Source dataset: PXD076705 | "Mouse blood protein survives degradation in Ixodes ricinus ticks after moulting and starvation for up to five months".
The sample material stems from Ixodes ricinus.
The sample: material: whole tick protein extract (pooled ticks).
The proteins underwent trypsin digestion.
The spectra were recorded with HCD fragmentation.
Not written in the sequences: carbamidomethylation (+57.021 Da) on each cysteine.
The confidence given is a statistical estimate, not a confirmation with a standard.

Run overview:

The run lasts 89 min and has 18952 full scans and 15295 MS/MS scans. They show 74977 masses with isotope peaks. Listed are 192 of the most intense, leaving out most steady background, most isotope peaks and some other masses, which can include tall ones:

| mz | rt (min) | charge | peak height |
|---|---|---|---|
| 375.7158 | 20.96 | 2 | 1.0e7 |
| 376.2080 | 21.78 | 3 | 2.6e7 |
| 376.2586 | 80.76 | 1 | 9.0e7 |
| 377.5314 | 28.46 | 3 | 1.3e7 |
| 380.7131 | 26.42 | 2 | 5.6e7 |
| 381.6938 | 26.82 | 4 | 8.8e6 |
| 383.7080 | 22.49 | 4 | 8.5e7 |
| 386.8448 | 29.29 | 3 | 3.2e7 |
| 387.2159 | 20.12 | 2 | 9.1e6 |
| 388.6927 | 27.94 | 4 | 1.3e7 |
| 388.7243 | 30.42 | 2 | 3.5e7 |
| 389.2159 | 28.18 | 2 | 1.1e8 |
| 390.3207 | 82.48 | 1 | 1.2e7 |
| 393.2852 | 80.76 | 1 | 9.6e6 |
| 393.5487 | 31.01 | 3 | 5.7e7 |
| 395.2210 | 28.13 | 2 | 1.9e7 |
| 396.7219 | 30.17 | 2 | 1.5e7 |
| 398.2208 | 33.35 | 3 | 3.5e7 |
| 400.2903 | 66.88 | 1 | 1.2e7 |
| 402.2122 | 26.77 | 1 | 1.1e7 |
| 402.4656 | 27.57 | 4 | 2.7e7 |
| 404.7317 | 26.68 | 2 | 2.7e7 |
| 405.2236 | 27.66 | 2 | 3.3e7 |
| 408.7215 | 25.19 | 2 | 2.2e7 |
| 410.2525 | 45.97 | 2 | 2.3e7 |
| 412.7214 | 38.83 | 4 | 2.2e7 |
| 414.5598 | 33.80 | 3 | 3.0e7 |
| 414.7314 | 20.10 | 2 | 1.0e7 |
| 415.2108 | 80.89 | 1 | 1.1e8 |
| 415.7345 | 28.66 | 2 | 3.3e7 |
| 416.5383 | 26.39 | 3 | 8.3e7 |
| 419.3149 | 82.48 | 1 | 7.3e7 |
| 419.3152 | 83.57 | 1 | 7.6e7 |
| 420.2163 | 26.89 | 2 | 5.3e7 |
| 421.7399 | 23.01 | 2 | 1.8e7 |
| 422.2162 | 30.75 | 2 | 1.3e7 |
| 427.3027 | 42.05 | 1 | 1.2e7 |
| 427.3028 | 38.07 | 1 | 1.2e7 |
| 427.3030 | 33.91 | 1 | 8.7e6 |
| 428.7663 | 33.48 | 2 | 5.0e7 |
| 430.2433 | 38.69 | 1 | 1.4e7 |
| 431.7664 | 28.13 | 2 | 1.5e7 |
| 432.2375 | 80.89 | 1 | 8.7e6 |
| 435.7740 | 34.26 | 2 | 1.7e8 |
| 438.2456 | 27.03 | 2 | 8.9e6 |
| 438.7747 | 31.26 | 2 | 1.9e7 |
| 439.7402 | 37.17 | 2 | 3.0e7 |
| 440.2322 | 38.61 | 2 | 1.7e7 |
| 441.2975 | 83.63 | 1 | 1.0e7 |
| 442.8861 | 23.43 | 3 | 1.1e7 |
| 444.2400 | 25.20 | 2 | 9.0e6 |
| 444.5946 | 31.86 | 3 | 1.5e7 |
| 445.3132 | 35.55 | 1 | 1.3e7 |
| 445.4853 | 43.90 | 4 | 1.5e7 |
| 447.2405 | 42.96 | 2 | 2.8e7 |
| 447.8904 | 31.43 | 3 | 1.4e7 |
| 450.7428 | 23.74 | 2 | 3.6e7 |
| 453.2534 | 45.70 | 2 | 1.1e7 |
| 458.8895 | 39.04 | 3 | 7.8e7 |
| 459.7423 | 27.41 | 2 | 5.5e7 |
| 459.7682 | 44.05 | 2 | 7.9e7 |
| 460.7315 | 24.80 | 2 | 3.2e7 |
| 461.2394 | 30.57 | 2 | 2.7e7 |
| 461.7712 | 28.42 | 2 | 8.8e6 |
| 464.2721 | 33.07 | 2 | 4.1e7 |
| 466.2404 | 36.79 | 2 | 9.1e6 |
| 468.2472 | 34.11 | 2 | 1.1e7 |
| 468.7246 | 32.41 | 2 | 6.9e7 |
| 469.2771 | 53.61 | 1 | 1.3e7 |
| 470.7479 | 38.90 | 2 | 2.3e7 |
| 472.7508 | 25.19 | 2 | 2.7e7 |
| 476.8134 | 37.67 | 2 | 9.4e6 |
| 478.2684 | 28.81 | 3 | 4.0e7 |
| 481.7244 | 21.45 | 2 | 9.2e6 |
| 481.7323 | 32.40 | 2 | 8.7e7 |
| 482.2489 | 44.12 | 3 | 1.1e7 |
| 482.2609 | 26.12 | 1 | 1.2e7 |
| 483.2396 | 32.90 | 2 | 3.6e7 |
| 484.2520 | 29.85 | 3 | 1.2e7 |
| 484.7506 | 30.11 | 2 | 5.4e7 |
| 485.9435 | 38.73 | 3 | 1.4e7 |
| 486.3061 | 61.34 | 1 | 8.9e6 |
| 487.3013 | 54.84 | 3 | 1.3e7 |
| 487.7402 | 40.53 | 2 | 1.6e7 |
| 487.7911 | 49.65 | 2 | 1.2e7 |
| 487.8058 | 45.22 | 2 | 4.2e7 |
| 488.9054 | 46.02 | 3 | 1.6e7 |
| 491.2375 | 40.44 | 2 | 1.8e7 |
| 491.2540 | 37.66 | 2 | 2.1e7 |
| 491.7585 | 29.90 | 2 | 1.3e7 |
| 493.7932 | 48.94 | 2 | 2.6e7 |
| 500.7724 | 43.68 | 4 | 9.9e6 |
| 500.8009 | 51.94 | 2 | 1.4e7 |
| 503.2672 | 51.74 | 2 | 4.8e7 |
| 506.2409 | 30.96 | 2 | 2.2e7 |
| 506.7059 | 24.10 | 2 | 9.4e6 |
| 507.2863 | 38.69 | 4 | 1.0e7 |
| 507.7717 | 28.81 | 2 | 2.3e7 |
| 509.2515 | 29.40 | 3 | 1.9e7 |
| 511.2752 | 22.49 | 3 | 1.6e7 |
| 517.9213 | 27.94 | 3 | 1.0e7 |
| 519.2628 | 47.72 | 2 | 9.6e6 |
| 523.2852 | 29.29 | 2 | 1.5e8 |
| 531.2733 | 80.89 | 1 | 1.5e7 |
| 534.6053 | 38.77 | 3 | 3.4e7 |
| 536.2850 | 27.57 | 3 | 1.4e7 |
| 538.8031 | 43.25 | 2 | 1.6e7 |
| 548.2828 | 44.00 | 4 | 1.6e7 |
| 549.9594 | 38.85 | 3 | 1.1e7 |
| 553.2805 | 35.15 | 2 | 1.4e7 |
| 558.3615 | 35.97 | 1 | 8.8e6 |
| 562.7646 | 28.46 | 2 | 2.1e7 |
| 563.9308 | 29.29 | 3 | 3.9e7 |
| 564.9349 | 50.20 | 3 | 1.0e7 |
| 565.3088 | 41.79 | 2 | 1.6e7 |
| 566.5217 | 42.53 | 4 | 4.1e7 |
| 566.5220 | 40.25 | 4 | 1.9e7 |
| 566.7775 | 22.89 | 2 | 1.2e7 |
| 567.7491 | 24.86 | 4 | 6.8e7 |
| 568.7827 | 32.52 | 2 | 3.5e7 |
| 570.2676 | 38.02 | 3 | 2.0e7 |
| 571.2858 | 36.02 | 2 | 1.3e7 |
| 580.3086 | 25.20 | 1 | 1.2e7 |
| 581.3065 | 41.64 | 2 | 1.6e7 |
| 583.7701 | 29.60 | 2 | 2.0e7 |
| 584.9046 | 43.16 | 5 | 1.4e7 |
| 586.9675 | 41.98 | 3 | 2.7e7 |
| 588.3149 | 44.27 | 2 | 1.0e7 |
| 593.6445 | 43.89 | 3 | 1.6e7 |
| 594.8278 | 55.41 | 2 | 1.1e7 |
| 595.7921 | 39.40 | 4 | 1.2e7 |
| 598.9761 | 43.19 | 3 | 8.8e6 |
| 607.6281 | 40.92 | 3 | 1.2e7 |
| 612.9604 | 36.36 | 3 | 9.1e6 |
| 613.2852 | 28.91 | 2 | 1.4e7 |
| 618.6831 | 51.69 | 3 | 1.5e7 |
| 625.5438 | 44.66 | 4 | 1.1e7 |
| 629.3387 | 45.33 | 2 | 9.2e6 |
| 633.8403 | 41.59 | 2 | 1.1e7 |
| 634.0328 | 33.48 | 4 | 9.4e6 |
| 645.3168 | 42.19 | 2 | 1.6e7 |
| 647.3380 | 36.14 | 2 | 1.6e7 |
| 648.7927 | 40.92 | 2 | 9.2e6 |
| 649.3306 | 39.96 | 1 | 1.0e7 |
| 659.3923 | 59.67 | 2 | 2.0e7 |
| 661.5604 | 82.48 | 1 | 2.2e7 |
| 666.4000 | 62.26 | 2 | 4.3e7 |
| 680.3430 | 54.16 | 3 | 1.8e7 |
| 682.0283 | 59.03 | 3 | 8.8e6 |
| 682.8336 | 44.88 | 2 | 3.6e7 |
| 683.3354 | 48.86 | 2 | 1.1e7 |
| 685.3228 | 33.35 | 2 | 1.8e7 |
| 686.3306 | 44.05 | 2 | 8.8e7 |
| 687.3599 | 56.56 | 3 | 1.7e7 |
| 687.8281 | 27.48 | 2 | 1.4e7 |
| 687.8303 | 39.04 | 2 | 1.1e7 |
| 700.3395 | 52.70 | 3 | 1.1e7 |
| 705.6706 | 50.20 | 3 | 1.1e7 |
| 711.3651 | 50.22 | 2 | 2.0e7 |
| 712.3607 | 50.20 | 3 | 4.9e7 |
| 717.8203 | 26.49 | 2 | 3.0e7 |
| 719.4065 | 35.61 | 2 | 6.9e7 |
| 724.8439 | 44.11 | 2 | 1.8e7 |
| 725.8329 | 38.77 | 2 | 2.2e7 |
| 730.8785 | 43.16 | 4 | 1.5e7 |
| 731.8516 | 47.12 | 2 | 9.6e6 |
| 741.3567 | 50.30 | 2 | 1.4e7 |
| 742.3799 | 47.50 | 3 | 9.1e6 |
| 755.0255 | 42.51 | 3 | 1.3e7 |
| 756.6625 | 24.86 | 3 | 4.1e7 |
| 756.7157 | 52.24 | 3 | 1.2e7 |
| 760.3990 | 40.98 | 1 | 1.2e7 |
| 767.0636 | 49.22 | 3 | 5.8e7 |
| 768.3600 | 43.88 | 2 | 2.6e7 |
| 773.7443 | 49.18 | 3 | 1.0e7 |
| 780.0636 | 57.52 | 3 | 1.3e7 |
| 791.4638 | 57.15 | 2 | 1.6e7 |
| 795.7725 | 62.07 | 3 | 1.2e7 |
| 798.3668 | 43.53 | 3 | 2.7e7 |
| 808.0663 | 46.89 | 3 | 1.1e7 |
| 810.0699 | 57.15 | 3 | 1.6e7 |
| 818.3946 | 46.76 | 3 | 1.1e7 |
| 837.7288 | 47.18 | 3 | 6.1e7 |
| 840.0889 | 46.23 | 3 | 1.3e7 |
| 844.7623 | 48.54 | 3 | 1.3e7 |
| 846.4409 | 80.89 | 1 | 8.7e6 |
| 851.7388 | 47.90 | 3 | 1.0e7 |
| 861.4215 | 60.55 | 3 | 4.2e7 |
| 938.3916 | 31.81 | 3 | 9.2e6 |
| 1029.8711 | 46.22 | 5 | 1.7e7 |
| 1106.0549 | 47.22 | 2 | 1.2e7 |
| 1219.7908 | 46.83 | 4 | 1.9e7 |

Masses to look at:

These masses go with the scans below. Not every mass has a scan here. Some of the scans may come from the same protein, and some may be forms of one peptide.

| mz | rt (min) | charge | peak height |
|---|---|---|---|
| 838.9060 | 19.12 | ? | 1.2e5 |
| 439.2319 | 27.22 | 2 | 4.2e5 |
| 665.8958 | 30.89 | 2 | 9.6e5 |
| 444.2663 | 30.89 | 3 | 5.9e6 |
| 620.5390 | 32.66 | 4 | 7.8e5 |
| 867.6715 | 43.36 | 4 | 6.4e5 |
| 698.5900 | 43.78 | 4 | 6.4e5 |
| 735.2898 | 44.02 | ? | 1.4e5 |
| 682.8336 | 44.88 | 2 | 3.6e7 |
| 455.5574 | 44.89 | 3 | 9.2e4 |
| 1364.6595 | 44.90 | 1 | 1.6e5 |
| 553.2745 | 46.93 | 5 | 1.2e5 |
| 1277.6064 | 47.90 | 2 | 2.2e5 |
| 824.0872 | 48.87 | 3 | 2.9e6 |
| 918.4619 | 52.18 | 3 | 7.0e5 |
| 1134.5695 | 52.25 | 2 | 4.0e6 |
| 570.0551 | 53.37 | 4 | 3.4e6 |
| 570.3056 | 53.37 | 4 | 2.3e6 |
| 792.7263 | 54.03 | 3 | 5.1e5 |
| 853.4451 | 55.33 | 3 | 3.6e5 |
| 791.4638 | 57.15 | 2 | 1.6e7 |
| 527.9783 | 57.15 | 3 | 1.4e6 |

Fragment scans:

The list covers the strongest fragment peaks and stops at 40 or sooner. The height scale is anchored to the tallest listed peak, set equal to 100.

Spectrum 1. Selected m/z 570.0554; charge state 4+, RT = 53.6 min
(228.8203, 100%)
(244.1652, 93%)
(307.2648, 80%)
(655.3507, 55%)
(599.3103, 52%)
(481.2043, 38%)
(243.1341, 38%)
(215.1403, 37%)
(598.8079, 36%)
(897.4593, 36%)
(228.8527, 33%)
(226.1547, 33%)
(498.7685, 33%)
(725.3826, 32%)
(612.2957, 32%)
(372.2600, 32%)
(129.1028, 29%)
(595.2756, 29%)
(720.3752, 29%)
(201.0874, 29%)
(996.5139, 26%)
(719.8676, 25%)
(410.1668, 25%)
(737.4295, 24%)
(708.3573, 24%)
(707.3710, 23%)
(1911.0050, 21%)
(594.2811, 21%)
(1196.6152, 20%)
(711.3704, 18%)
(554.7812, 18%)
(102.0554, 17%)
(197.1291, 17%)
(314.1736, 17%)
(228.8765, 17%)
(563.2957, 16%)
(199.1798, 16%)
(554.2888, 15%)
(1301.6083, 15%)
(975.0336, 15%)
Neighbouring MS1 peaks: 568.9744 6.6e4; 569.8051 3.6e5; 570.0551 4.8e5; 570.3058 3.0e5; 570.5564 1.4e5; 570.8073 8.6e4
Best hit: ENSPALLIELAEVCEHVKPK via the M+1 peak
Confidence: 99%
Protein: a variant or close relative of Putative vitellogenin-2 (V5GJN1)
Fragment assignments:
(228.8203, 100%) "none"
(244.1652, 93%) "y2"
(307.2648, 80%) "none"
(655.3507, 55%) "y11++"
(599.3103, 52%) "y10++ isotope"
(481.2043, 38%) "b5-H2O"
(243.1341, 38%) "internal-IE"
(215.1403, 37%) "internal-IE-CO"
(598.8079, 36%) "y10++"
(897.4593, 36%) "y7"
(228.8527, 33%) "none"
(226.1547, 33%) "y2-H2O"
(498.7685, 33%) "y8++"
(725.3826, 32%) "b7"
(612.2957, 32%) "b6"
(372.2600, 32%) "y3"
(129.1028, 29%) "y1-H2O"
(595.2756, 29%) "b6-NH3"
(720.3752, 29%) "y12++ isotope"
(201.0874, 29%) "internal-AE"
(996.5139, 26%) "none"
(719.8676, 25%) "y12++"
(410.1668, 25%) "b4-H2O"
(737.4295, 24%) "y6"
(708.3573, 24%) "b7-NH3"
(707.3710, 23%) "b7-H2O"
(1911.0050, 21%) "none"
(594.2811, 21%) "b6-H2O"
(1196.6152, 20%) "y10"
(711.3704, 18%) "none"
(554.7812, 18%) "y9-NH3++"
(102.0554, 17%) "a1"
(197.1291, 17%) "none"
(314.1736, 17%) "none"
(228.8765, 17%) "none"
(563.2957, 16%) "none"
(199.1798, 16%) "none"
(554.2888, 15%) "y9-H2O++"
(1301.6083, 15%) "none"
(975.0336, 15%) "none"

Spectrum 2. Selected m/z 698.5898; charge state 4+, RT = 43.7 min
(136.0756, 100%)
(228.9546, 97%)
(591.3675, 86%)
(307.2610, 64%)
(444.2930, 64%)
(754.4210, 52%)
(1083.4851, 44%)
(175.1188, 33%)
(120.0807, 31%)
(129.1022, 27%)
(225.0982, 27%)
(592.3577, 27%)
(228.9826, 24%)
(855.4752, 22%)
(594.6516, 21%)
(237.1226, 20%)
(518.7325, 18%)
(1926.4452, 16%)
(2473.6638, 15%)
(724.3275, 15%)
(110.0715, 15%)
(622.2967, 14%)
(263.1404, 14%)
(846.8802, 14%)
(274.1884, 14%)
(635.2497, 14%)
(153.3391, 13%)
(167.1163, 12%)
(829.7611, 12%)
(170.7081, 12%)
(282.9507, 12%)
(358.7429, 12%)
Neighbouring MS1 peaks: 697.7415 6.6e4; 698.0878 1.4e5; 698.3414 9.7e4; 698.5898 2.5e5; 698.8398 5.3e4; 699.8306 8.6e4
Best hit: SHVHLSSGYDPKYDYGGATYFGIVR via the M+2 peak
Confidence: 90%
Protein: a variant or close relative of Putative vitellogenin-2 (V5GJN1)
Fragment assignments:
(136.0756, 100%) "imm(Y)"
(228.9546, 97%) "none"
(591.3675, 86%) "y5"
(307.2610, 64%) "none"
(444.2930, 64%) "y4"
(754.4210, 52%) "y6"
(1083.4851, 44%) "b10"
(175.1188, 33%) "y1"
(120.0807, 31%) "imm(F)"
(129.1022, 27%) "none"
(225.0982, 27%) "b2"
(592.3577, 27%) "none"
(228.9826, 24%) "none"
(855.4752, 22%) "y7"
(594.6516, 21%) "none"
(237.1226, 20%) "none"
(518.7325, 18%) "none"
(1926.4452, 16%) "none"
(2473.6638, 15%) "none"
(724.3275, 15%) "internal-PKYDYG"
(110.0715, 15%) "imm(H)"
(622.2967, 14%) "none"
(263.1404, 14%) "none"
(846.8802, 14%) "none"
(274.1884, 14%) "y2"
(635.2497, 14%) "none"
(153.3391, 13%) "none"
(167.1163, 12%) "none"
(829.7611, 12%) "none"
(170.7081, 12%) "none"
(282.9507, 12%) "none"
(358.7429, 12%) "none"

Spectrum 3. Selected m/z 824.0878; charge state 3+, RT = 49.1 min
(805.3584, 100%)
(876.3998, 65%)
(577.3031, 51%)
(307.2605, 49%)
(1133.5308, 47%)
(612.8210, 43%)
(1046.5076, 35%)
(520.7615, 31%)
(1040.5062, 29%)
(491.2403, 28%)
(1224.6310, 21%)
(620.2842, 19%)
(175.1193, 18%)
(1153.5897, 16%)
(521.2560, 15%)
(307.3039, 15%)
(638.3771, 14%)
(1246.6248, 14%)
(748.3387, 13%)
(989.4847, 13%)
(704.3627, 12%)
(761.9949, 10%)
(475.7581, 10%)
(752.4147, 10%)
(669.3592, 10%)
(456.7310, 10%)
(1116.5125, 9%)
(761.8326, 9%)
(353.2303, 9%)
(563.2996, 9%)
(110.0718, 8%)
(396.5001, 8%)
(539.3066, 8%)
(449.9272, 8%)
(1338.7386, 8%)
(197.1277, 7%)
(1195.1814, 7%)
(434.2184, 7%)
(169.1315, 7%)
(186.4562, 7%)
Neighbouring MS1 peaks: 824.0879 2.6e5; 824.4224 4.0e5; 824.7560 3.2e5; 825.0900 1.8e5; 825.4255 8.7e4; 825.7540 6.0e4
Best hit: RPVWVNCQLALSGLAGQEGCVR
Confidence: 99%
Protein: a variant or close relative of Putative vitellogenin-2 (V5GJN1)
Fragment assignments:
(805.3584, 100%) "y7"
(876.3998, 65%) "y8"
(577.3031, 51%) "b9++"
(307.2605, 49%) "none"
(1133.5308, 47%) "y11"
(612.8210, 43%) "b10++"
(1046.5076, 35%) "y10"
(520.7615, 31%) "b8++"
(1040.5062, 29%) "b8"
(491.2403, 28%) "y4"
(1224.6310, 21%) "b10"
(620.2842, 19%) "y5"
(175.1193, 18%) "y1"
(1153.5897, 16%) "b9"
(521.2560, 15%) "none"
(307.3039, 15%) "none"
(638.3771, 14%) "b5"
(1246.6248, 14%) "y12"
(748.3387, 13%) "y6"
(989.4847, 13%) "y9"
(704.3627, 12%) "b12-NH3++"
(761.9949, 10%) "none"
(475.7581, 10%) "none"
(752.4147, 10%) "b6"
(669.3592, 10%) "b11++"
(456.7310, 10%) "b7++"
(1116.5125, 9%) "y11-NH3"
(761.8326, 9%) "none"
(353.2303, 9%) "b3"
(563.2996, 9%) "none"
(110.0718, 8%) "none"
(396.5001, 8%) "none"
(539.3066, 8%) "b4"
(449.9272, 8%) "none"
(1338.7386, 8%) "none"
(197.1277, 7%) "internal-PV"
(1195.1814, 7%) "none"
(434.2184, 7%) "y3"
(169.1315, 7%) "none"
(186.4562, 7%) "none"

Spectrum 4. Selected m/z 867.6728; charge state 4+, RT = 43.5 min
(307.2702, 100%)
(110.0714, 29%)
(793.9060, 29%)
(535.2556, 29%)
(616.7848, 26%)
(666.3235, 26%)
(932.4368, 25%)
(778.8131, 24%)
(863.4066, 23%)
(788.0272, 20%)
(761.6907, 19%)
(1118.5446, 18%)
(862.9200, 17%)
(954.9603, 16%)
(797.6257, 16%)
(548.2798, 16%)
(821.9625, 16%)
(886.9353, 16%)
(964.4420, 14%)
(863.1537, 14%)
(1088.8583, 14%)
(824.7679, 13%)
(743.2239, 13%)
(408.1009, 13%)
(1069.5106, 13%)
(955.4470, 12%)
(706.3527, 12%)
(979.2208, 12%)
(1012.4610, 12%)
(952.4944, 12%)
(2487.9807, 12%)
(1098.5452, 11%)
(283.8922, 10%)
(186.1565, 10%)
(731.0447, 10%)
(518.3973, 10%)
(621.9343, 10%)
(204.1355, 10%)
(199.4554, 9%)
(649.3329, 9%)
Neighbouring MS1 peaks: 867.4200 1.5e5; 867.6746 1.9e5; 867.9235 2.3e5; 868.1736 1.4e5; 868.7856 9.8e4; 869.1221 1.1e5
Best hit: YRLDGTPEHYVIN(deam)HACATSETVFRPYGQGK
Confidence: 60%
Lower-ranked matches: YRLDGTPEHYVINHACATSETVFRPYGQGK via the M+1 peak, probability 30%
Either deamidation, or the instrument picked a heavier isotope.
Protein: a variant or close relative of Putative vitellogenin-2 (V5GJN1)
Fragment assignments, assuming the first:
(307.2702, 100%) "none"
(110.0714, 29%) "imm(H)"
(793.9060, 29%) "none"
(535.2556, 29%) "b9++"
(616.7848, 26%) "b10++"
(666.3235, 26%) "b11++"
(932.4368, 25%) "b8"
(778.8131, 24%) "none"
(863.4066, 23%) "parent-NH3++++"
(788.0272, 20%) "none"
(761.6907, 19%) "none"
(1118.5446, 18%) "y20++"
(862.9200, 17%) "none"
(954.9603, 16%) "y17++"
(797.6257, 16%) "none"
(548.2798, 16%) "b4"
(821.9625, 16%) "none"
(886.9353, 16%) "none"
(964.4420, 14%) "b16++"
(863.1537, 14%) "parent-H2O++++"
(1088.8583, 14%) "b28+++"
(824.7679, 13%) "none"
(743.2239, 13%) "none"
(408.1009, 13%) "none"
(1069.5106, 13%) "b9"
(955.4470, 12%) "b16-H2O++"
(706.3527, 12%) "b6"
(979.2208, 12%) "none"
(1012.4610, 12%) "y18++"
(952.4944, 12%) "y8"
(2487.9807, 12%) "none"
(1098.5452, 11%) "none"
(283.8922, 10%) "none"
(186.1565, 10%) "none"
(731.0447, 10%) "none"
(518.3973, 10%) "none"
(621.9343, 10%) "none"
(204.1355, 10%) "y2"
(199.4554, 9%) "none"
(649.3329, 9%) "y6"

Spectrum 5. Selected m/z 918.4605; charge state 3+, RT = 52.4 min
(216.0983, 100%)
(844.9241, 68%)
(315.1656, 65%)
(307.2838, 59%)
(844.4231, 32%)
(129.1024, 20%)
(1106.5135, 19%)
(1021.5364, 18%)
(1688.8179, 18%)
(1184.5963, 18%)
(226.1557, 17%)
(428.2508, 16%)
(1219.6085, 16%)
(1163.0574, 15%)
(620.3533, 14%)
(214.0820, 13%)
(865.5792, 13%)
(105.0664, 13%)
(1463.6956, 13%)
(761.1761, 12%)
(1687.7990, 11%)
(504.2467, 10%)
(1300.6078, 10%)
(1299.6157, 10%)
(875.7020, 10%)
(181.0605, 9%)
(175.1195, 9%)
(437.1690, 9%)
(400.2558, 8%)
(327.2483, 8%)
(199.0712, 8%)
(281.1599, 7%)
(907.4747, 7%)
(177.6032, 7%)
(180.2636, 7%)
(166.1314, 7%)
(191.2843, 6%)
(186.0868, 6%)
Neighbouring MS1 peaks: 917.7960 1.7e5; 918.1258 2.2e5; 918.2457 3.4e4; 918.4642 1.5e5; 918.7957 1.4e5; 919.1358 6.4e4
Best hit: SQVILSTGYDPKYDYGGSSIFAQVR via the M+2 peak
Confidence: 90%
Protein: a variant or close relative of Putative vitellogenin-2 (V5GJN1)
Fragment assignments:
(216.0983, 100%) "b2"
(844.9241, 68%) "y15++ isotope"
(315.1656, 65%) "b3"
(307.2838, 59%) "none"
(844.4231, 32%) "y15++"
(129.1024, 20%) "none"
(1106.5135, 19%) "none"
(1021.5364, 18%) "y10"
(1688.8179, 18%) "none"
(1184.5963, 18%) "y11"
(226.1557, 17%) "internal-PK"
(428.2508, 16%) "b4"
(1219.6085, 16%) "none"
(1163.0574, 15%) "none"
(620.3533, 14%) "y5"
(214.0820, 13%) "none"
(865.5792, 13%) "none"
(105.0664, 13%) "none"
(1463.6956, 13%) "none"
(761.1761, 12%) "none"
(1687.7990, 11%) "none"
(504.2467, 10%) "internal-YDPK"
(1300.6078, 10%) "y12 isotope"
(1299.6157, 10%) "y12"
(875.7020, 10%) "none"
(181.0605, 9%) "none"
(175.1195, 9%) "y1"
(437.1690, 9%) "internal-TGYD"
(400.2558, 8%) "a4"
(327.2483, 8%) "none"
(199.0712, 8%) "b2-NH3"
(281.1599, 7%) "none"
(907.4747, 7%) "none"
(177.6032, 7%) "none"
(180.2636, 7%) "none"
(166.1314, 7%) "none"
(191.2843, 6%) "none"
(186.0868, 6%) "none"

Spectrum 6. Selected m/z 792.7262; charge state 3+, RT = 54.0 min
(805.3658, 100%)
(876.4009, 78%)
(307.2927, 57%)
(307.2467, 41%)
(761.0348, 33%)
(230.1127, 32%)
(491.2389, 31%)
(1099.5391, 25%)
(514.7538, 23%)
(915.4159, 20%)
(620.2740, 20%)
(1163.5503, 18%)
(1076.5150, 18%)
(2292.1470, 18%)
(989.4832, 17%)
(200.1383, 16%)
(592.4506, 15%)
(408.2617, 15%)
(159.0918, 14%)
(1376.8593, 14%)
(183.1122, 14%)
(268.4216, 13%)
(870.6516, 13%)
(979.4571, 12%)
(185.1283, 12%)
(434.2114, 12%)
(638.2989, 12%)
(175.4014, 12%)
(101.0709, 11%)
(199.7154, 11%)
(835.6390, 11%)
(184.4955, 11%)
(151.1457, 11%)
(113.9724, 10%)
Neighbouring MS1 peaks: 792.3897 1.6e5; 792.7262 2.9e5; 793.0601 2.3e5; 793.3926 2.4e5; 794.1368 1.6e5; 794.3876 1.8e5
Best hit: QVWVNCQLALSSLAGQEGCVR via the M+1 peak
Confidence: 99%
Protein: a variant or close relative of Putative vitellogenin-2 (V5GJN1)
Fragment assignments:
(805.3658, 100%) "y7"
(876.4009, 78%) "y8"
(307.2927, 57%) "none"
(307.2467, 41%) "none"
(761.0348, 33%) "none"
(230.1127, 32%) "none"
(491.2389, 31%) "y4"
(1099.5391, 25%) "b9"
(514.7538, 23%) "none"
(915.4159, 20%) "b7"
(620.2740, 20%) "none"
(1163.5503, 18%) "y11"
(1076.5150, 18%) "y10"
(2292.1470, 18%) "none"
(989.4832, 17%) "y9"
(200.1383, 16%) "a2"
(592.4506, 15%) "none"
(408.2617, 15%) "none"
(159.0918, 14%) "imm(W)"
(1376.8593, 14%) "none"
(183.1122, 14%) "none"
(268.4216, 13%) "none"
(870.6516, 13%) "none"
(979.4571, 12%) "none"
(185.1283, 12%) "internal-LA"
(434.2114, 12%) "none"
(638.2989, 12%) "none"
(175.4014, 12%) "none"
(101.0709, 11%) "a1"
(199.7154, 11%) "none"
(835.6390, 11%) "none"
(184.4955, 11%) "none"
(151.1457, 11%) "none"
(113.9724, 10%) "none"

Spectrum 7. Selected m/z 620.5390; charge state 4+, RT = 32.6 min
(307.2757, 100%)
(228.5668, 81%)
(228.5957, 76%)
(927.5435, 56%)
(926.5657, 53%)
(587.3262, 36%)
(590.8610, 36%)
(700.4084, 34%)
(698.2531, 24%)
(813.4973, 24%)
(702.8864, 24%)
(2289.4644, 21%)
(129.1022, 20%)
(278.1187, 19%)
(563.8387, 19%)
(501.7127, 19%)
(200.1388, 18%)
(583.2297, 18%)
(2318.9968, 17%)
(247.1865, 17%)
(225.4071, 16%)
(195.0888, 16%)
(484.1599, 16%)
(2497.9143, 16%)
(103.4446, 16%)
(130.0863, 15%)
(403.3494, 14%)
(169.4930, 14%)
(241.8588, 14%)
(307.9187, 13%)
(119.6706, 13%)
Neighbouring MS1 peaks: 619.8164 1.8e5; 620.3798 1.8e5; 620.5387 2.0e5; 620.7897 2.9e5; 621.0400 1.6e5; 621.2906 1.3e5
Best hit: GHECVDCEAQETHPLVATAQVK
Confidence: 60%
Protein: a variant or close relative of Putative vitellogenin-2 (V5GJN1), if the peptide is right
Fragment assignments:
(307.2757, 100%) "none"
(228.5668, 81%) "none"
(228.5957, 76%) "none"
(927.5435, 56%) "none"
(926.5657, 53%) "y9"
(587.3262, 36%) "none"
(590.8610, 36%) "none"
(700.4084, 34%) "none"
(698.2531, 24%) "b6"
(813.4973, 24%) "none"
(702.8864, 24%) "y13-NH3++"
(2289.4644, 21%) "none"
(129.1022, 20%) "y1-H2O"
(278.1187, 19%) "none"
(563.8387, 19%) "none"
(501.7127, 19%) "none"
(200.1388, 18%) "none"
(583.2297, 18%) "b5"
(2318.9968, 17%) "none"
(247.1865, 17%) "none"
(225.4071, 16%) "none"
(195.0888, 16%) "b2"
(484.1599, 16%) "b4"
(2497.9143, 16%) "none"
(103.4446, 16%) "none"
(130.0863, 15%) "y1-NH3"
(403.3494, 14%) "none"
(169.4930, 14%) "none"
(241.8588, 14%) "none"
(307.9187, 13%) "none"
(119.6706, 13%) "none"

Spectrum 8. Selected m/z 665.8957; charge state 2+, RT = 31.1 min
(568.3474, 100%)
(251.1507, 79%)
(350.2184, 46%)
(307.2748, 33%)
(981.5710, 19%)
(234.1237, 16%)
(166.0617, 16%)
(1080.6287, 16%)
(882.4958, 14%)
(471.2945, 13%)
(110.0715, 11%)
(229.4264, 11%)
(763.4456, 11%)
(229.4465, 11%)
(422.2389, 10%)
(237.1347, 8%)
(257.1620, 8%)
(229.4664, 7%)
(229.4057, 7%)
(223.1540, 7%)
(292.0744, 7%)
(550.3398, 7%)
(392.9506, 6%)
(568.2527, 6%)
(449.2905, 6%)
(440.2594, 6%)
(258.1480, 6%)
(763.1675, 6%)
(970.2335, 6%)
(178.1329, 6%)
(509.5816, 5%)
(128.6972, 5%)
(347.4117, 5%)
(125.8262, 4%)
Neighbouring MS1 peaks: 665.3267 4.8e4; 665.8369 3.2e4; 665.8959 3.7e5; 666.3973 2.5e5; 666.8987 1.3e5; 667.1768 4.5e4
Best hit: LHVVSQVPPVQK
Confidence: 90%
Protein: a variant or close relative of Putative vitellogenin-2 (V5GJN1)
Fragment assignments:
(568.3474, 100%) "y5"
(251.1507, 79%) "b2"
(350.2184, 46%) "b3"
(307.2748, 33%) "none"
(981.5710, 19%) "y9"
(234.1237, 16%) "none"
(166.0617, 16%) "none"
(1080.6287, 16%) "y10"
(882.4958, 14%) "y8"
(471.2945, 13%) "y4"
(110.0715, 11%) "imm(H)"
(229.4264, 11%) "none"
(763.4456, 11%) "b7"
(229.4465, 11%) "none"
(422.2389, 10%) "b8-NH3++"
(237.1347, 8%) "internal-HV"
(257.1620, 8%) "y2-H2O"
(229.4664, 7%) "none"
(229.4057, 7%) "none"
(223.1540, 7%) "a2"
(292.0744, 7%) "none"
(550.3398, 7%) "none"
(392.9506, 6%) "none"
(568.2527, 6%) "none"
(449.2905, 6%) "b4"
(440.2594, 6%) "none"
(258.1480, 6%) "y2-NH3"
(763.1675, 6%) "none"
(970.2335, 6%) "none"
(178.1329, 6%) "none"
(509.5816, 5%) "none"
(128.6972, 5%) "none"
(347.4117, 5%) "none"
(125.8262, 4%) "none"

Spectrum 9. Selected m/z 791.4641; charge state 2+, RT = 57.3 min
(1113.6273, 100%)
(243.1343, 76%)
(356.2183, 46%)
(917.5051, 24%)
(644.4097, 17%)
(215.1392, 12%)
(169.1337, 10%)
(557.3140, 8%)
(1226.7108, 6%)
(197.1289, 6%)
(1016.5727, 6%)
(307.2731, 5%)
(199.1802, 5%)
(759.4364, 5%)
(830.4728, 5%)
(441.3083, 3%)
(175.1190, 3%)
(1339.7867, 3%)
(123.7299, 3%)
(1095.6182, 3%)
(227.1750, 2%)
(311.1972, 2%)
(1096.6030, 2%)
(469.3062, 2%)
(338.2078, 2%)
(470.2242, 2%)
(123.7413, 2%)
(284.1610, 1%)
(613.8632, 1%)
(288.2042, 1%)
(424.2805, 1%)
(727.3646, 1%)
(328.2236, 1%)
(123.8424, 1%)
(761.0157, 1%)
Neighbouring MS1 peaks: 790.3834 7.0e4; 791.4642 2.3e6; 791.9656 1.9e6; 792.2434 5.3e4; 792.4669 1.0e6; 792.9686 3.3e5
Best hit: IELLPVSADSGLVLR
Confidence: 99%
Protein: a variant or close relative of Putative vitellogenin-2 (V5GJN1)
Fragment assignments:
(1113.6273, 100%) "y11"
(243.1343, 76%) "b2"
(356.2183, 46%) "b3"
(917.5051, 24%) "y9"
(644.4097, 17%) "y6"
(215.1392, 12%) "a2"
(169.1337, 10%) "internal-PV-CO"
(557.3140, 8%) "y11++"
(1226.7108, 6%) "y12"
(197.1289, 6%) "internal-PV"
(1016.5727, 6%) "y10"
(307.2731, 5%) "none"
(199.1802, 5%) "internal-LL-CO"
(759.4364, 5%) "y7"
(830.4728, 5%) "y8"
(441.3083, 3%) "a4"
(175.1190, 3%) "y1"
(1339.7867, 3%) "y13"
(123.7299, 3%) "none"
(1095.6182, 3%) "y11-H2O"
(227.1750, 2%) "internal-LL"
(311.1972, 2%) "none"
(1096.6030, 2%) "y11-NH3"
(469.3062, 2%) "b4"
(338.2078, 2%) "b3-H2O"
(470.2242, 2%) "internal-PVSAD"
(123.7413, 2%) "none"
(284.1610, 1%) "internal-PVS"
(613.8632, 1%) "y12++"
(288.2042, 1%) "y2"
(424.2805, 1%) "none"
(727.3646, 1%) "none"
(328.2236, 1%) "a3"
(123.8424, 1%) "none"
(761.0157, 1%) "none"

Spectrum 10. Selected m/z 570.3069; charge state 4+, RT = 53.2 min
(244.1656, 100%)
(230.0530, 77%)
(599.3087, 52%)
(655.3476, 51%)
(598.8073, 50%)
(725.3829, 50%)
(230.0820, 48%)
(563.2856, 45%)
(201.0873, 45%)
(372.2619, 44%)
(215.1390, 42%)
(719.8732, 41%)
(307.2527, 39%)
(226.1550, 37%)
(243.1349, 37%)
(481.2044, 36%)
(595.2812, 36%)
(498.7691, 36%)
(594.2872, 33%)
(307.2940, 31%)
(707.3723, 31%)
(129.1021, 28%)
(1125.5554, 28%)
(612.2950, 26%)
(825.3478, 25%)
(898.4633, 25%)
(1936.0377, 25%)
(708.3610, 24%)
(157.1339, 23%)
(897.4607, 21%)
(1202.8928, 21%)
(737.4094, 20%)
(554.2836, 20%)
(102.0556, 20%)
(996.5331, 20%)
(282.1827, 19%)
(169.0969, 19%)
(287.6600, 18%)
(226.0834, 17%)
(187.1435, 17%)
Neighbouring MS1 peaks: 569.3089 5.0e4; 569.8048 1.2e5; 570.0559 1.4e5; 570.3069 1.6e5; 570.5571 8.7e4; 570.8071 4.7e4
Best hit: ENSPALLIELAEVCEHVKPK via the M+2 peak
Confidence: 99%
Protein: a variant or close relative of Putative vitellogenin-2 (V5GJN1)
Fragment assignments:
(244.1656, 100%) "y2"
(230.0530, 77%) "none"
(599.3087, 52%) "y10++ isotope"
(655.3476, 51%) "y11++"
(598.8073, 50%) "y10++"
(725.3829, 50%) "b7"
(230.0820, 48%) "none"
(563.2856, 45%) "y9++"
(201.0873, 45%) "internal-AE"
(372.2619, 44%) "y3"
(215.1390, 42%) "internal-IE-CO"
(719.8732, 41%) "y12++"
(307.2527, 39%) "none"
(226.1550, 37%) "y2-H2O"
(243.1349, 37%) "internal-IE"
(481.2044, 36%) "b5-H2O"
(595.2812, 36%) "b6-NH3"
(498.7691, 36%) "y8++"
(594.2872, 33%) "b6-H2O"
(307.2940, 31%) "none"
(707.3723, 31%) "b7-H2O"
(129.1021, 28%) "y1-H2O"
(1125.5554, 28%) "y9"
(612.2950, 26%) "b6"
(825.3478, 25%) "none"
(898.4633, 25%) "y7 isotope"
(1936.0377, 25%) "none"
(708.3610, 24%) "b7-NH3"
(157.1339, 23%) "none"
(897.4607, 21%) "y7"
(1202.8928, 21%) "none"
(737.4094, 20%) "none"
(554.2836, 20%) "y9-H2O++"
(102.0556, 20%) "a1"
(996.5331, 20%) "y8"
(282.1827, 19%) "internal-PAL"
(169.0969, 19%) "internal-PA"
(287.6600, 18%) "none"
(226.0834, 17%) "b2-H2O"
(187.1435, 17%) "none"

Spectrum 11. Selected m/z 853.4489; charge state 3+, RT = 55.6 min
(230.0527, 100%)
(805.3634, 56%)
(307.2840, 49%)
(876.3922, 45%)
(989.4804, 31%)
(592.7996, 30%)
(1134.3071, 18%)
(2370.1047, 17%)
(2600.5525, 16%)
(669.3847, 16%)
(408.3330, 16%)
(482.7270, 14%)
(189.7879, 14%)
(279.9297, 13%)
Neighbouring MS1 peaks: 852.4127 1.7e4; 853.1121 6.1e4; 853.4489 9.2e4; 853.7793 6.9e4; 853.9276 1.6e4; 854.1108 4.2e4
Best hit: RQVWVNCQLALSILAGQEGCVR via the M+1 peak
Confidence: 60%
Protein: a variant or close relative of Putative vitellogenin-2 (V5GJN1), if the peptide is right
Fragment assignments:
(230.0527, 100%) "none"
(805.3634, 56%) "y7"
(307.2840, 49%) "none"
(876.3922, 45%) "y8"
(989.4804, 31%) "y9"
(592.7996, 30%) "b9++"
(1134.3071, 18%) "none"
(2370.1047, 17%) "none"
(2600.5525, 16%) "none"
(669.3847, 16%) "b5"
(408.3330, 16%) "none"
(482.7270, 14%) "none"
(189.7879, 14%) "none"
(279.9297, 13%) "none"

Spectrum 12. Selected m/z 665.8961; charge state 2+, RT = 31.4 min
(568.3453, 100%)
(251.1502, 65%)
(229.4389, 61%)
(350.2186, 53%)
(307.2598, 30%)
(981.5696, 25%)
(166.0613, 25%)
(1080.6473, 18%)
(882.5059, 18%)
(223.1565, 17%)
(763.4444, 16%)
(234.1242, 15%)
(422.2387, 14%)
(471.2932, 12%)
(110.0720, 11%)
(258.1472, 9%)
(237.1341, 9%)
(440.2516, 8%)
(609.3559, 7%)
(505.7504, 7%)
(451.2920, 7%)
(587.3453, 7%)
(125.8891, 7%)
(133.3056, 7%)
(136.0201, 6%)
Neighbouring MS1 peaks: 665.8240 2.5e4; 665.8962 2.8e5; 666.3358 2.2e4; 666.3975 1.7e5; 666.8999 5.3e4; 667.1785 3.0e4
The same precursor as scan 8 and at about the same time. The peaks in common include that scan's b2, b3, b7, y4, y5, y8, y9 and y10.
Best hit: LHVVSQVPPVQK
Confidence: 99%
Protein: a variant or close relative of Putative vitellogenin-2 (V5GJN1)
Fragment assignments:
(568.3453, 100%) "y5"
(251.1502, 65%) "b2"
(229.4389, 61%) "none"
(350.2186, 53%) "b3"
(307.2598, 30%) "none"
(981.5696, 25%) "y9"
(166.0613, 25%) "none"
(1080.6473, 18%) "y10"
(882.5059, 18%) "y8"
(223.1565, 17%) "a2"
(763.4444, 16%) "b7"
(234.1242, 15%) "none"
(422.2387, 14%) "b8-NH3++"
(471.2932, 12%) "y4"
(110.0720, 11%) "imm(H)"
(258.1472, 9%) "y2-NH3"
(237.1341, 9%) "internal-HV"
(440.2516, 8%) "none"
(609.3559, 7%) "y11++"
(505.7504, 7%) "none"
(451.2920, 7%) "none"
(587.3453, 7%) "none"
(125.8891, 7%) "none"
(133.3056, 7%) "none"
(136.0201, 6%) "none"

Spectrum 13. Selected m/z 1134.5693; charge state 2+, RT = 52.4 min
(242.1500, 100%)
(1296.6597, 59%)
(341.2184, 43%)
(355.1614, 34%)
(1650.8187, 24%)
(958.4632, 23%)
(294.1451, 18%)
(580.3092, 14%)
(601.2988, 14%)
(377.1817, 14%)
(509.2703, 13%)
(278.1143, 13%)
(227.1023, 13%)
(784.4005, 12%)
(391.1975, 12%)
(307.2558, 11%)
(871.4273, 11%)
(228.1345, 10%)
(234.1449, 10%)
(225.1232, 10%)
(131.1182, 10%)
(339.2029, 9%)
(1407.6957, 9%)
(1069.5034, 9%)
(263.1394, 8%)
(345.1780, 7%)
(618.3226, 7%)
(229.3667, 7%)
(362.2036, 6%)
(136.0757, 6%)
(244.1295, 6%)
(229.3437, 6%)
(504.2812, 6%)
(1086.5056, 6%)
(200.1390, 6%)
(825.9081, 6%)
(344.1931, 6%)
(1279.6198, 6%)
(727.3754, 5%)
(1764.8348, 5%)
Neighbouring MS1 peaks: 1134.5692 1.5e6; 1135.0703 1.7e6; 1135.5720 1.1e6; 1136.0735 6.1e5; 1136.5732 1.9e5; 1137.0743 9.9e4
Best hit: IQVYNPEQPLQSSGFAFQSK
Confidence: 50%
Lower-ranked matches: LQVYNPEQPLQSSGFAFQSK, probability 50%
Mass alone cannot separate the I and L versions.
Protein: a variant or close relative of Putative vitellogenin-2 (V5GJN1)
Fragment assignments, assuming the first:
(242.1500, 100%) "b2"
(1296.6597, 59%) "y12"
(341.2184, 43%) "b3"
(355.1614, 34%) "internal-PEQ"
(1650.8187, 24%) "y15"
(958.4632, 23%) "y9"
(294.1451, 18%) "none"
(580.3092, 14%) "y5"
(601.2988, 14%) "b5-NH3"
(377.1817, 14%) "internal-VYN"
(509.2703, 13%) "y4"
(278.1143, 13%) "internal-YN"
(227.1023, 13%) "internal-PE"
(784.4005, 12%) "y7"
(391.1975, 12%) "internal-QVY"
(307.2558, 11%) "none"
(871.4273, 11%) "y8"
(228.1345, 10%) "internal-QV"
(234.1449, 10%) "y2"
(225.1232, 10%) "b2-NH3"
(131.1182, 10%) "none"
(339.2029, 9%) "internal-QPL"
(1407.6957, 9%) "y13-NH3"
(1069.5034, 9%) "y10-NH3"
(263.1394, 8%) "internal-VY"
(345.1780, 7%) "y3-NH3"
(618.3226, 7%) "b5"
(229.3667, 7%) "none"
(362.2036, 6%) "y3"
(136.0757, 6%) "imm(Y)"
(244.1295, 6%) "none"
(229.3437, 6%) "none"
(504.2812, 6%) "b4"
(1086.5056, 6%) "none"
(200.1390, 6%) "internal-QV-CO"
(825.9081, 6%) "y15++"
(344.1931, 6%) "y3-H2O"
(1279.6198, 6%) "y12-NH3"
(727.3754, 5%) "y6"
(1764.8348, 5%) "y16"

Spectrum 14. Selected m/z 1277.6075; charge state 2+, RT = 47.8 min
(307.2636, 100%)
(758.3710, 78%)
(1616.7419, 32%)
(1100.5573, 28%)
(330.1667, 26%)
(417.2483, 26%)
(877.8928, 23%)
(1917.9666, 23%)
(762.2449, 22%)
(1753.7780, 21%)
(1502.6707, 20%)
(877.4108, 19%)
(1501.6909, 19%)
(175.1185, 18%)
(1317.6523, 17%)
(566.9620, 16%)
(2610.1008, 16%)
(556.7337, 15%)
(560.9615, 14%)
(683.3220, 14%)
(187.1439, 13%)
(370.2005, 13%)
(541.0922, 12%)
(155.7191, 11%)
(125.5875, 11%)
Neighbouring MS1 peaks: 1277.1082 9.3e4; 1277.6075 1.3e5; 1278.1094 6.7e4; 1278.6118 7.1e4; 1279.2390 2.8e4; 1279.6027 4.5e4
Best hit: TLDLEEVHDANTDTQLPEDLER via the M+1 peak
Confidence: 90%
Protein: a variant or close relative of Putative vitellogenin-2 (V5GJN1)
Fragment assignments:
(307.2636, 100%) "none"
(758.3710, 78%) "y6"
(1616.7419, 32%) "y14"
(1100.5573, 28%) "y9"
(330.1667, 26%) "b3"
(417.2483, 26%) "y3"
(877.8928, 23%) "none"
(1917.9666, 23%) "none"
(762.2449, 22%) "none"
(1753.7780, 21%) "y15"
(1502.6707, 20%) "none"
(877.4108, 19%) "y15++"
(1501.6909, 19%) "y13"
(175.1185, 18%) "y1"
(1317.6523, 17%) "none"
(566.9620, 16%) "none"
(2610.1008, 16%) "none"
(556.7337, 15%) "none"
(560.9615, 14%) "none"
(683.3220, 14%) "b6-H2O"
(187.1439, 13%) "a2"
(370.2005, 13%) "none"
(541.0922, 12%) "none"
(155.7191, 11%) "none"
(125.5875, 11%) "none"

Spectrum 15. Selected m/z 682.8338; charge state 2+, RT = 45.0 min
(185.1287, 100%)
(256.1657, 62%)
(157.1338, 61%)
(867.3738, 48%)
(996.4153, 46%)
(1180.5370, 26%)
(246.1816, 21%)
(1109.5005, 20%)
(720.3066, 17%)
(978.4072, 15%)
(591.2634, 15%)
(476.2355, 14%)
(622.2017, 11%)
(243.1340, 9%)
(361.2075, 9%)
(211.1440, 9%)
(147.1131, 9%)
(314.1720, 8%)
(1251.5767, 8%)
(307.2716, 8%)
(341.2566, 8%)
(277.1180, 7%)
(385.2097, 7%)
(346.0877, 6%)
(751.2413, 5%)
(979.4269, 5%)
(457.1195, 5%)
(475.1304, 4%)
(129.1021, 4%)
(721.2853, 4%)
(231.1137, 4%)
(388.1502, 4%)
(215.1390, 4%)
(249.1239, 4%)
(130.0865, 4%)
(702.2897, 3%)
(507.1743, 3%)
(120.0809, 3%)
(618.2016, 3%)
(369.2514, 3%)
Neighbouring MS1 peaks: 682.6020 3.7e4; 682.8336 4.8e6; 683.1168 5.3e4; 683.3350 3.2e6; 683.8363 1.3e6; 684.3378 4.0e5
Best hit: LAALEFEDDDVK
Confidence: 99%
Protein: a variant or close relative of Putative vitellogenin-2 (V5GJN1)
Fragment assignments:
(185.1287, 100%) "b2"
(256.1657, 62%) "b3"
(157.1338, 61%) "a2"
(867.3738, 48%) "y7"
(996.4153, 46%) "y8"
(1180.5370, 26%) "y10"
(246.1816, 21%) "y2"
(1109.5005, 20%) "y9"
(720.3066, 17%) "y6"
(978.4072, 15%) "y8-H2O"
(591.2634, 15%) "y5"
(476.2355, 14%) "y4"
(622.2017, 11%) "none"
(243.1340, 9%) "internal-LE"
(361.2075, 9%) "y3"
(211.1440, 9%) "none"
(147.1131, 9%) "y1"
(314.1720, 8%) "internal-ALE"
(1251.5767, 8%) "y11"
(307.2716, 8%) "none"
(341.2566, 8%) "a4"
(277.1180, 7%) "internal-EF"
(385.2097, 7%) "internal-AALE"
(346.0877, 6%) "internal-DDD"
(751.2413, 5%) "none"
(979.4269, 5%) "none"
(457.1195, 5%) "none"
(475.1304, 4%) "internal-EDDD"
(129.1021, 4%) "y1-H2O"
(721.2853, 4%) "none"
(231.1137, 4%) "none"
(388.1502, 4%) "none"
(215.1390, 4%) "internal-LE-CO"
(249.1239, 4%) "internal-EF-CO"
(130.0865, 4%) "y1-NH3"
(702.2897, 3%) "y6-H2O"
(507.1743, 3%) "internal-FEDD"
(120.0809, 3%) "imm(F)"
(618.2016, 3%) "none"
(369.2514, 3%) "b4"

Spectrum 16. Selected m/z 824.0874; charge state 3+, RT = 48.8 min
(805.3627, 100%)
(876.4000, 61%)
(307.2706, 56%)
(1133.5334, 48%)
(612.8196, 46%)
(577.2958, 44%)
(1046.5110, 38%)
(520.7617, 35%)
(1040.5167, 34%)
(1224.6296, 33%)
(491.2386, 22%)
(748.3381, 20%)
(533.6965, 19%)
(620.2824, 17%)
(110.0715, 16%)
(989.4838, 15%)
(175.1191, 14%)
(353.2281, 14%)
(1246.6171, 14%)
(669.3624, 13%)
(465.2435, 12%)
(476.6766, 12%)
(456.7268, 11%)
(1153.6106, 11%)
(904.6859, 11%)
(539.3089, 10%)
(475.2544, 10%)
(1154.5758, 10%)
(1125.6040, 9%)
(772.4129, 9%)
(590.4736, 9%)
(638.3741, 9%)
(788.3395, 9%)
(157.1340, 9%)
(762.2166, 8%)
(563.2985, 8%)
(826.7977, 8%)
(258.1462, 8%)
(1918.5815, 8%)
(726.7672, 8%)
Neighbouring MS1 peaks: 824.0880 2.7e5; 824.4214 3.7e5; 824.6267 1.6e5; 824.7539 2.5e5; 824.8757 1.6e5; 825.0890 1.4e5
Same precursor as scan 3 and at about the same time. Recurring here: that scan's y5, y6, y7, y8, y9, y10, y11 and y12.
Best hit: RPVWVNCQLALSGLAGQEGCVR
Confidence: 99%
Protein: a variant or close relative of Putative vitellogenin-2 (V5GJN1)
Fragment assignments:
(805.3627, 100%) "y7"
(876.4000, 61%) "y8"
(307.2706, 56%) "none"
(1133.5334, 48%) "y11"
(612.8196, 46%) "b10++"
(577.2958, 44%) "b9++"
(1046.5110, 38%) "y10"
(520.7617, 35%) "b8++"
(1040.5167, 34%) "b8"
(1224.6296, 33%) "b10"
(491.2386, 22%) "y4"
(748.3381, 20%) "y6"
(533.6965, 19%) "none"
(620.2824, 17%) "y5"
(110.0715, 16%) "none"
(989.4838, 15%) "y9"
(175.1191, 14%) "y1"
(353.2281, 14%) "b3"
(1246.6171, 14%) "y12"
(669.3624, 13%) "b11++"
(465.2435, 12%) "none"
(476.6766, 12%) "none"
(456.7268, 11%) "b7++"
(1153.6106, 11%) "b9"
(904.6859, 11%) "none"
(539.3089, 10%) "b4"
(475.2544, 10%) "none"
(1154.5758, 10%) "none"
(1125.6040, 9%) "a9"
(772.4129, 9%) "none"
(590.4736, 9%) "none"
(638.3741, 9%) "b5"
(788.3395, 9%) "y7-NH3"
(157.1340, 9%) "none"
(762.2166, 8%) "none"
(563.2985, 8%) "none"
(826.7977, 8%) "none"
(258.1462, 8%) "internal-LSG"
(1918.5815, 8%) "none"
(726.7672, 8%) "none"

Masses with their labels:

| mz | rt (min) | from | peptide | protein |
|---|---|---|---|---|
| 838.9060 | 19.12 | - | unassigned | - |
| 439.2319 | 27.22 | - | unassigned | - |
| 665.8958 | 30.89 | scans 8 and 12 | LHVVSQVPPVQK | a variant or close relative of Putative vitellogenin-2 (V5GJN1) |
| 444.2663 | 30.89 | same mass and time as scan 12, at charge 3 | LHVVSQVPPVQK | a variant or close relative of Putative vitellogenin-2 (V5GJN1) |
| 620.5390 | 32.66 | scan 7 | GHECVDCEAQETHPLVATAQVK (uncertain) | a variant or close relative of Putative vitellogenin-2 (V5GJN1), if the peptide is right |
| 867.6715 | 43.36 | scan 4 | YRLDGTPEHYVIN(deam)HACATSETVFRPYGQGK (uncertain) | a variant or close relative of Putative vitellogenin-2 (V5GJN1) |
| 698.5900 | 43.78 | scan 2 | SHVHLSSGYDPKYDYGGATYFGIVR via the M+2 peak | a variant or close relative of Putative vitellogenin-2 (V5GJN1) |
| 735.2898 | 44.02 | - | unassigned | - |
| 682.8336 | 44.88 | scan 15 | LAALEFEDDDVK | a variant or close relative of Putative vitellogenin-2 (V5GJN1) |
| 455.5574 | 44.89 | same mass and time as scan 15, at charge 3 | LAALEFEDDDVK | a variant or close relative of Putative vitellogenin-2 (V5GJN1) |
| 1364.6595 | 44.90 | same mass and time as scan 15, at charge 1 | LAALEFEDDDVK | a variant or close relative of Putative vitellogenin-2 (V5GJN1) |
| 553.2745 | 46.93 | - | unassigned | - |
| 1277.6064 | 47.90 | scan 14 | TLDLEEVHDANTDTQLPEDLER via the M+1 peak | a variant or close relative of Putative vitellogenin-2 (V5GJN1) |
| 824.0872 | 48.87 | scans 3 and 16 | RPVWVNCQLALSGLAGQEGCVR | a variant or close relative of Putative vitellogenin-2 (V5GJN1) |
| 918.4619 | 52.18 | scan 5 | SQVILSTGYDPKYDYGGSSIFAQVR via the M+2 peak | a variant or close relative of Putative vitellogenin-2 (V5GJN1) |
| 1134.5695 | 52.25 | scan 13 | IQVYNPEQPLQSSGFAFQSK (I or L uncertain) | a variant or close relative of Putative vitellogenin-2 (V5GJN1) |
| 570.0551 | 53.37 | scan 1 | ENSPALLIELAEVCEHVKPK via the M+1 peak | a variant or close relative of Putative vitellogenin-2 (V5GJN1) |
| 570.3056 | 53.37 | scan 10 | ENSPALLIELAEVCEHVKPK via the M+2 peak | a variant or close relative of Putative vitellogenin-2 (V5GJN1) |
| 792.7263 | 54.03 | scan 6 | QVWVNCQLALSSLAGQEGCVR via the M+1 peak | a variant or close relative of Putative vitellogenin-2 (V5GJN1) |
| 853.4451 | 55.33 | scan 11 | RQVWVNCQLALSILAGQEGCVR via the M+1 peak (uncertain) | a variant or close relative of Putative vitellogenin-2 (V5GJN1), if the peptide is right |
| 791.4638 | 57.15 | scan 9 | IELLPVSADSGLVLR | a variant or close relative of Putative vitellogenin-2 (V5GJN1) |
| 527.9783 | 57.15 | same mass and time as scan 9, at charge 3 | IELLPVSADSGLVLR | a variant or close relative of Putative vitellogenin-2 (V5GJN1) |

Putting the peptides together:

- Scans 1, 2, 3, 4, 5, 6, 8, 9, 10, 12, 13, 14, 15 and 16: 11 peptides of Putative vitellogenin-2 (V5GJN1) or of its close relatives. Scans 7 and 11 may belong here too.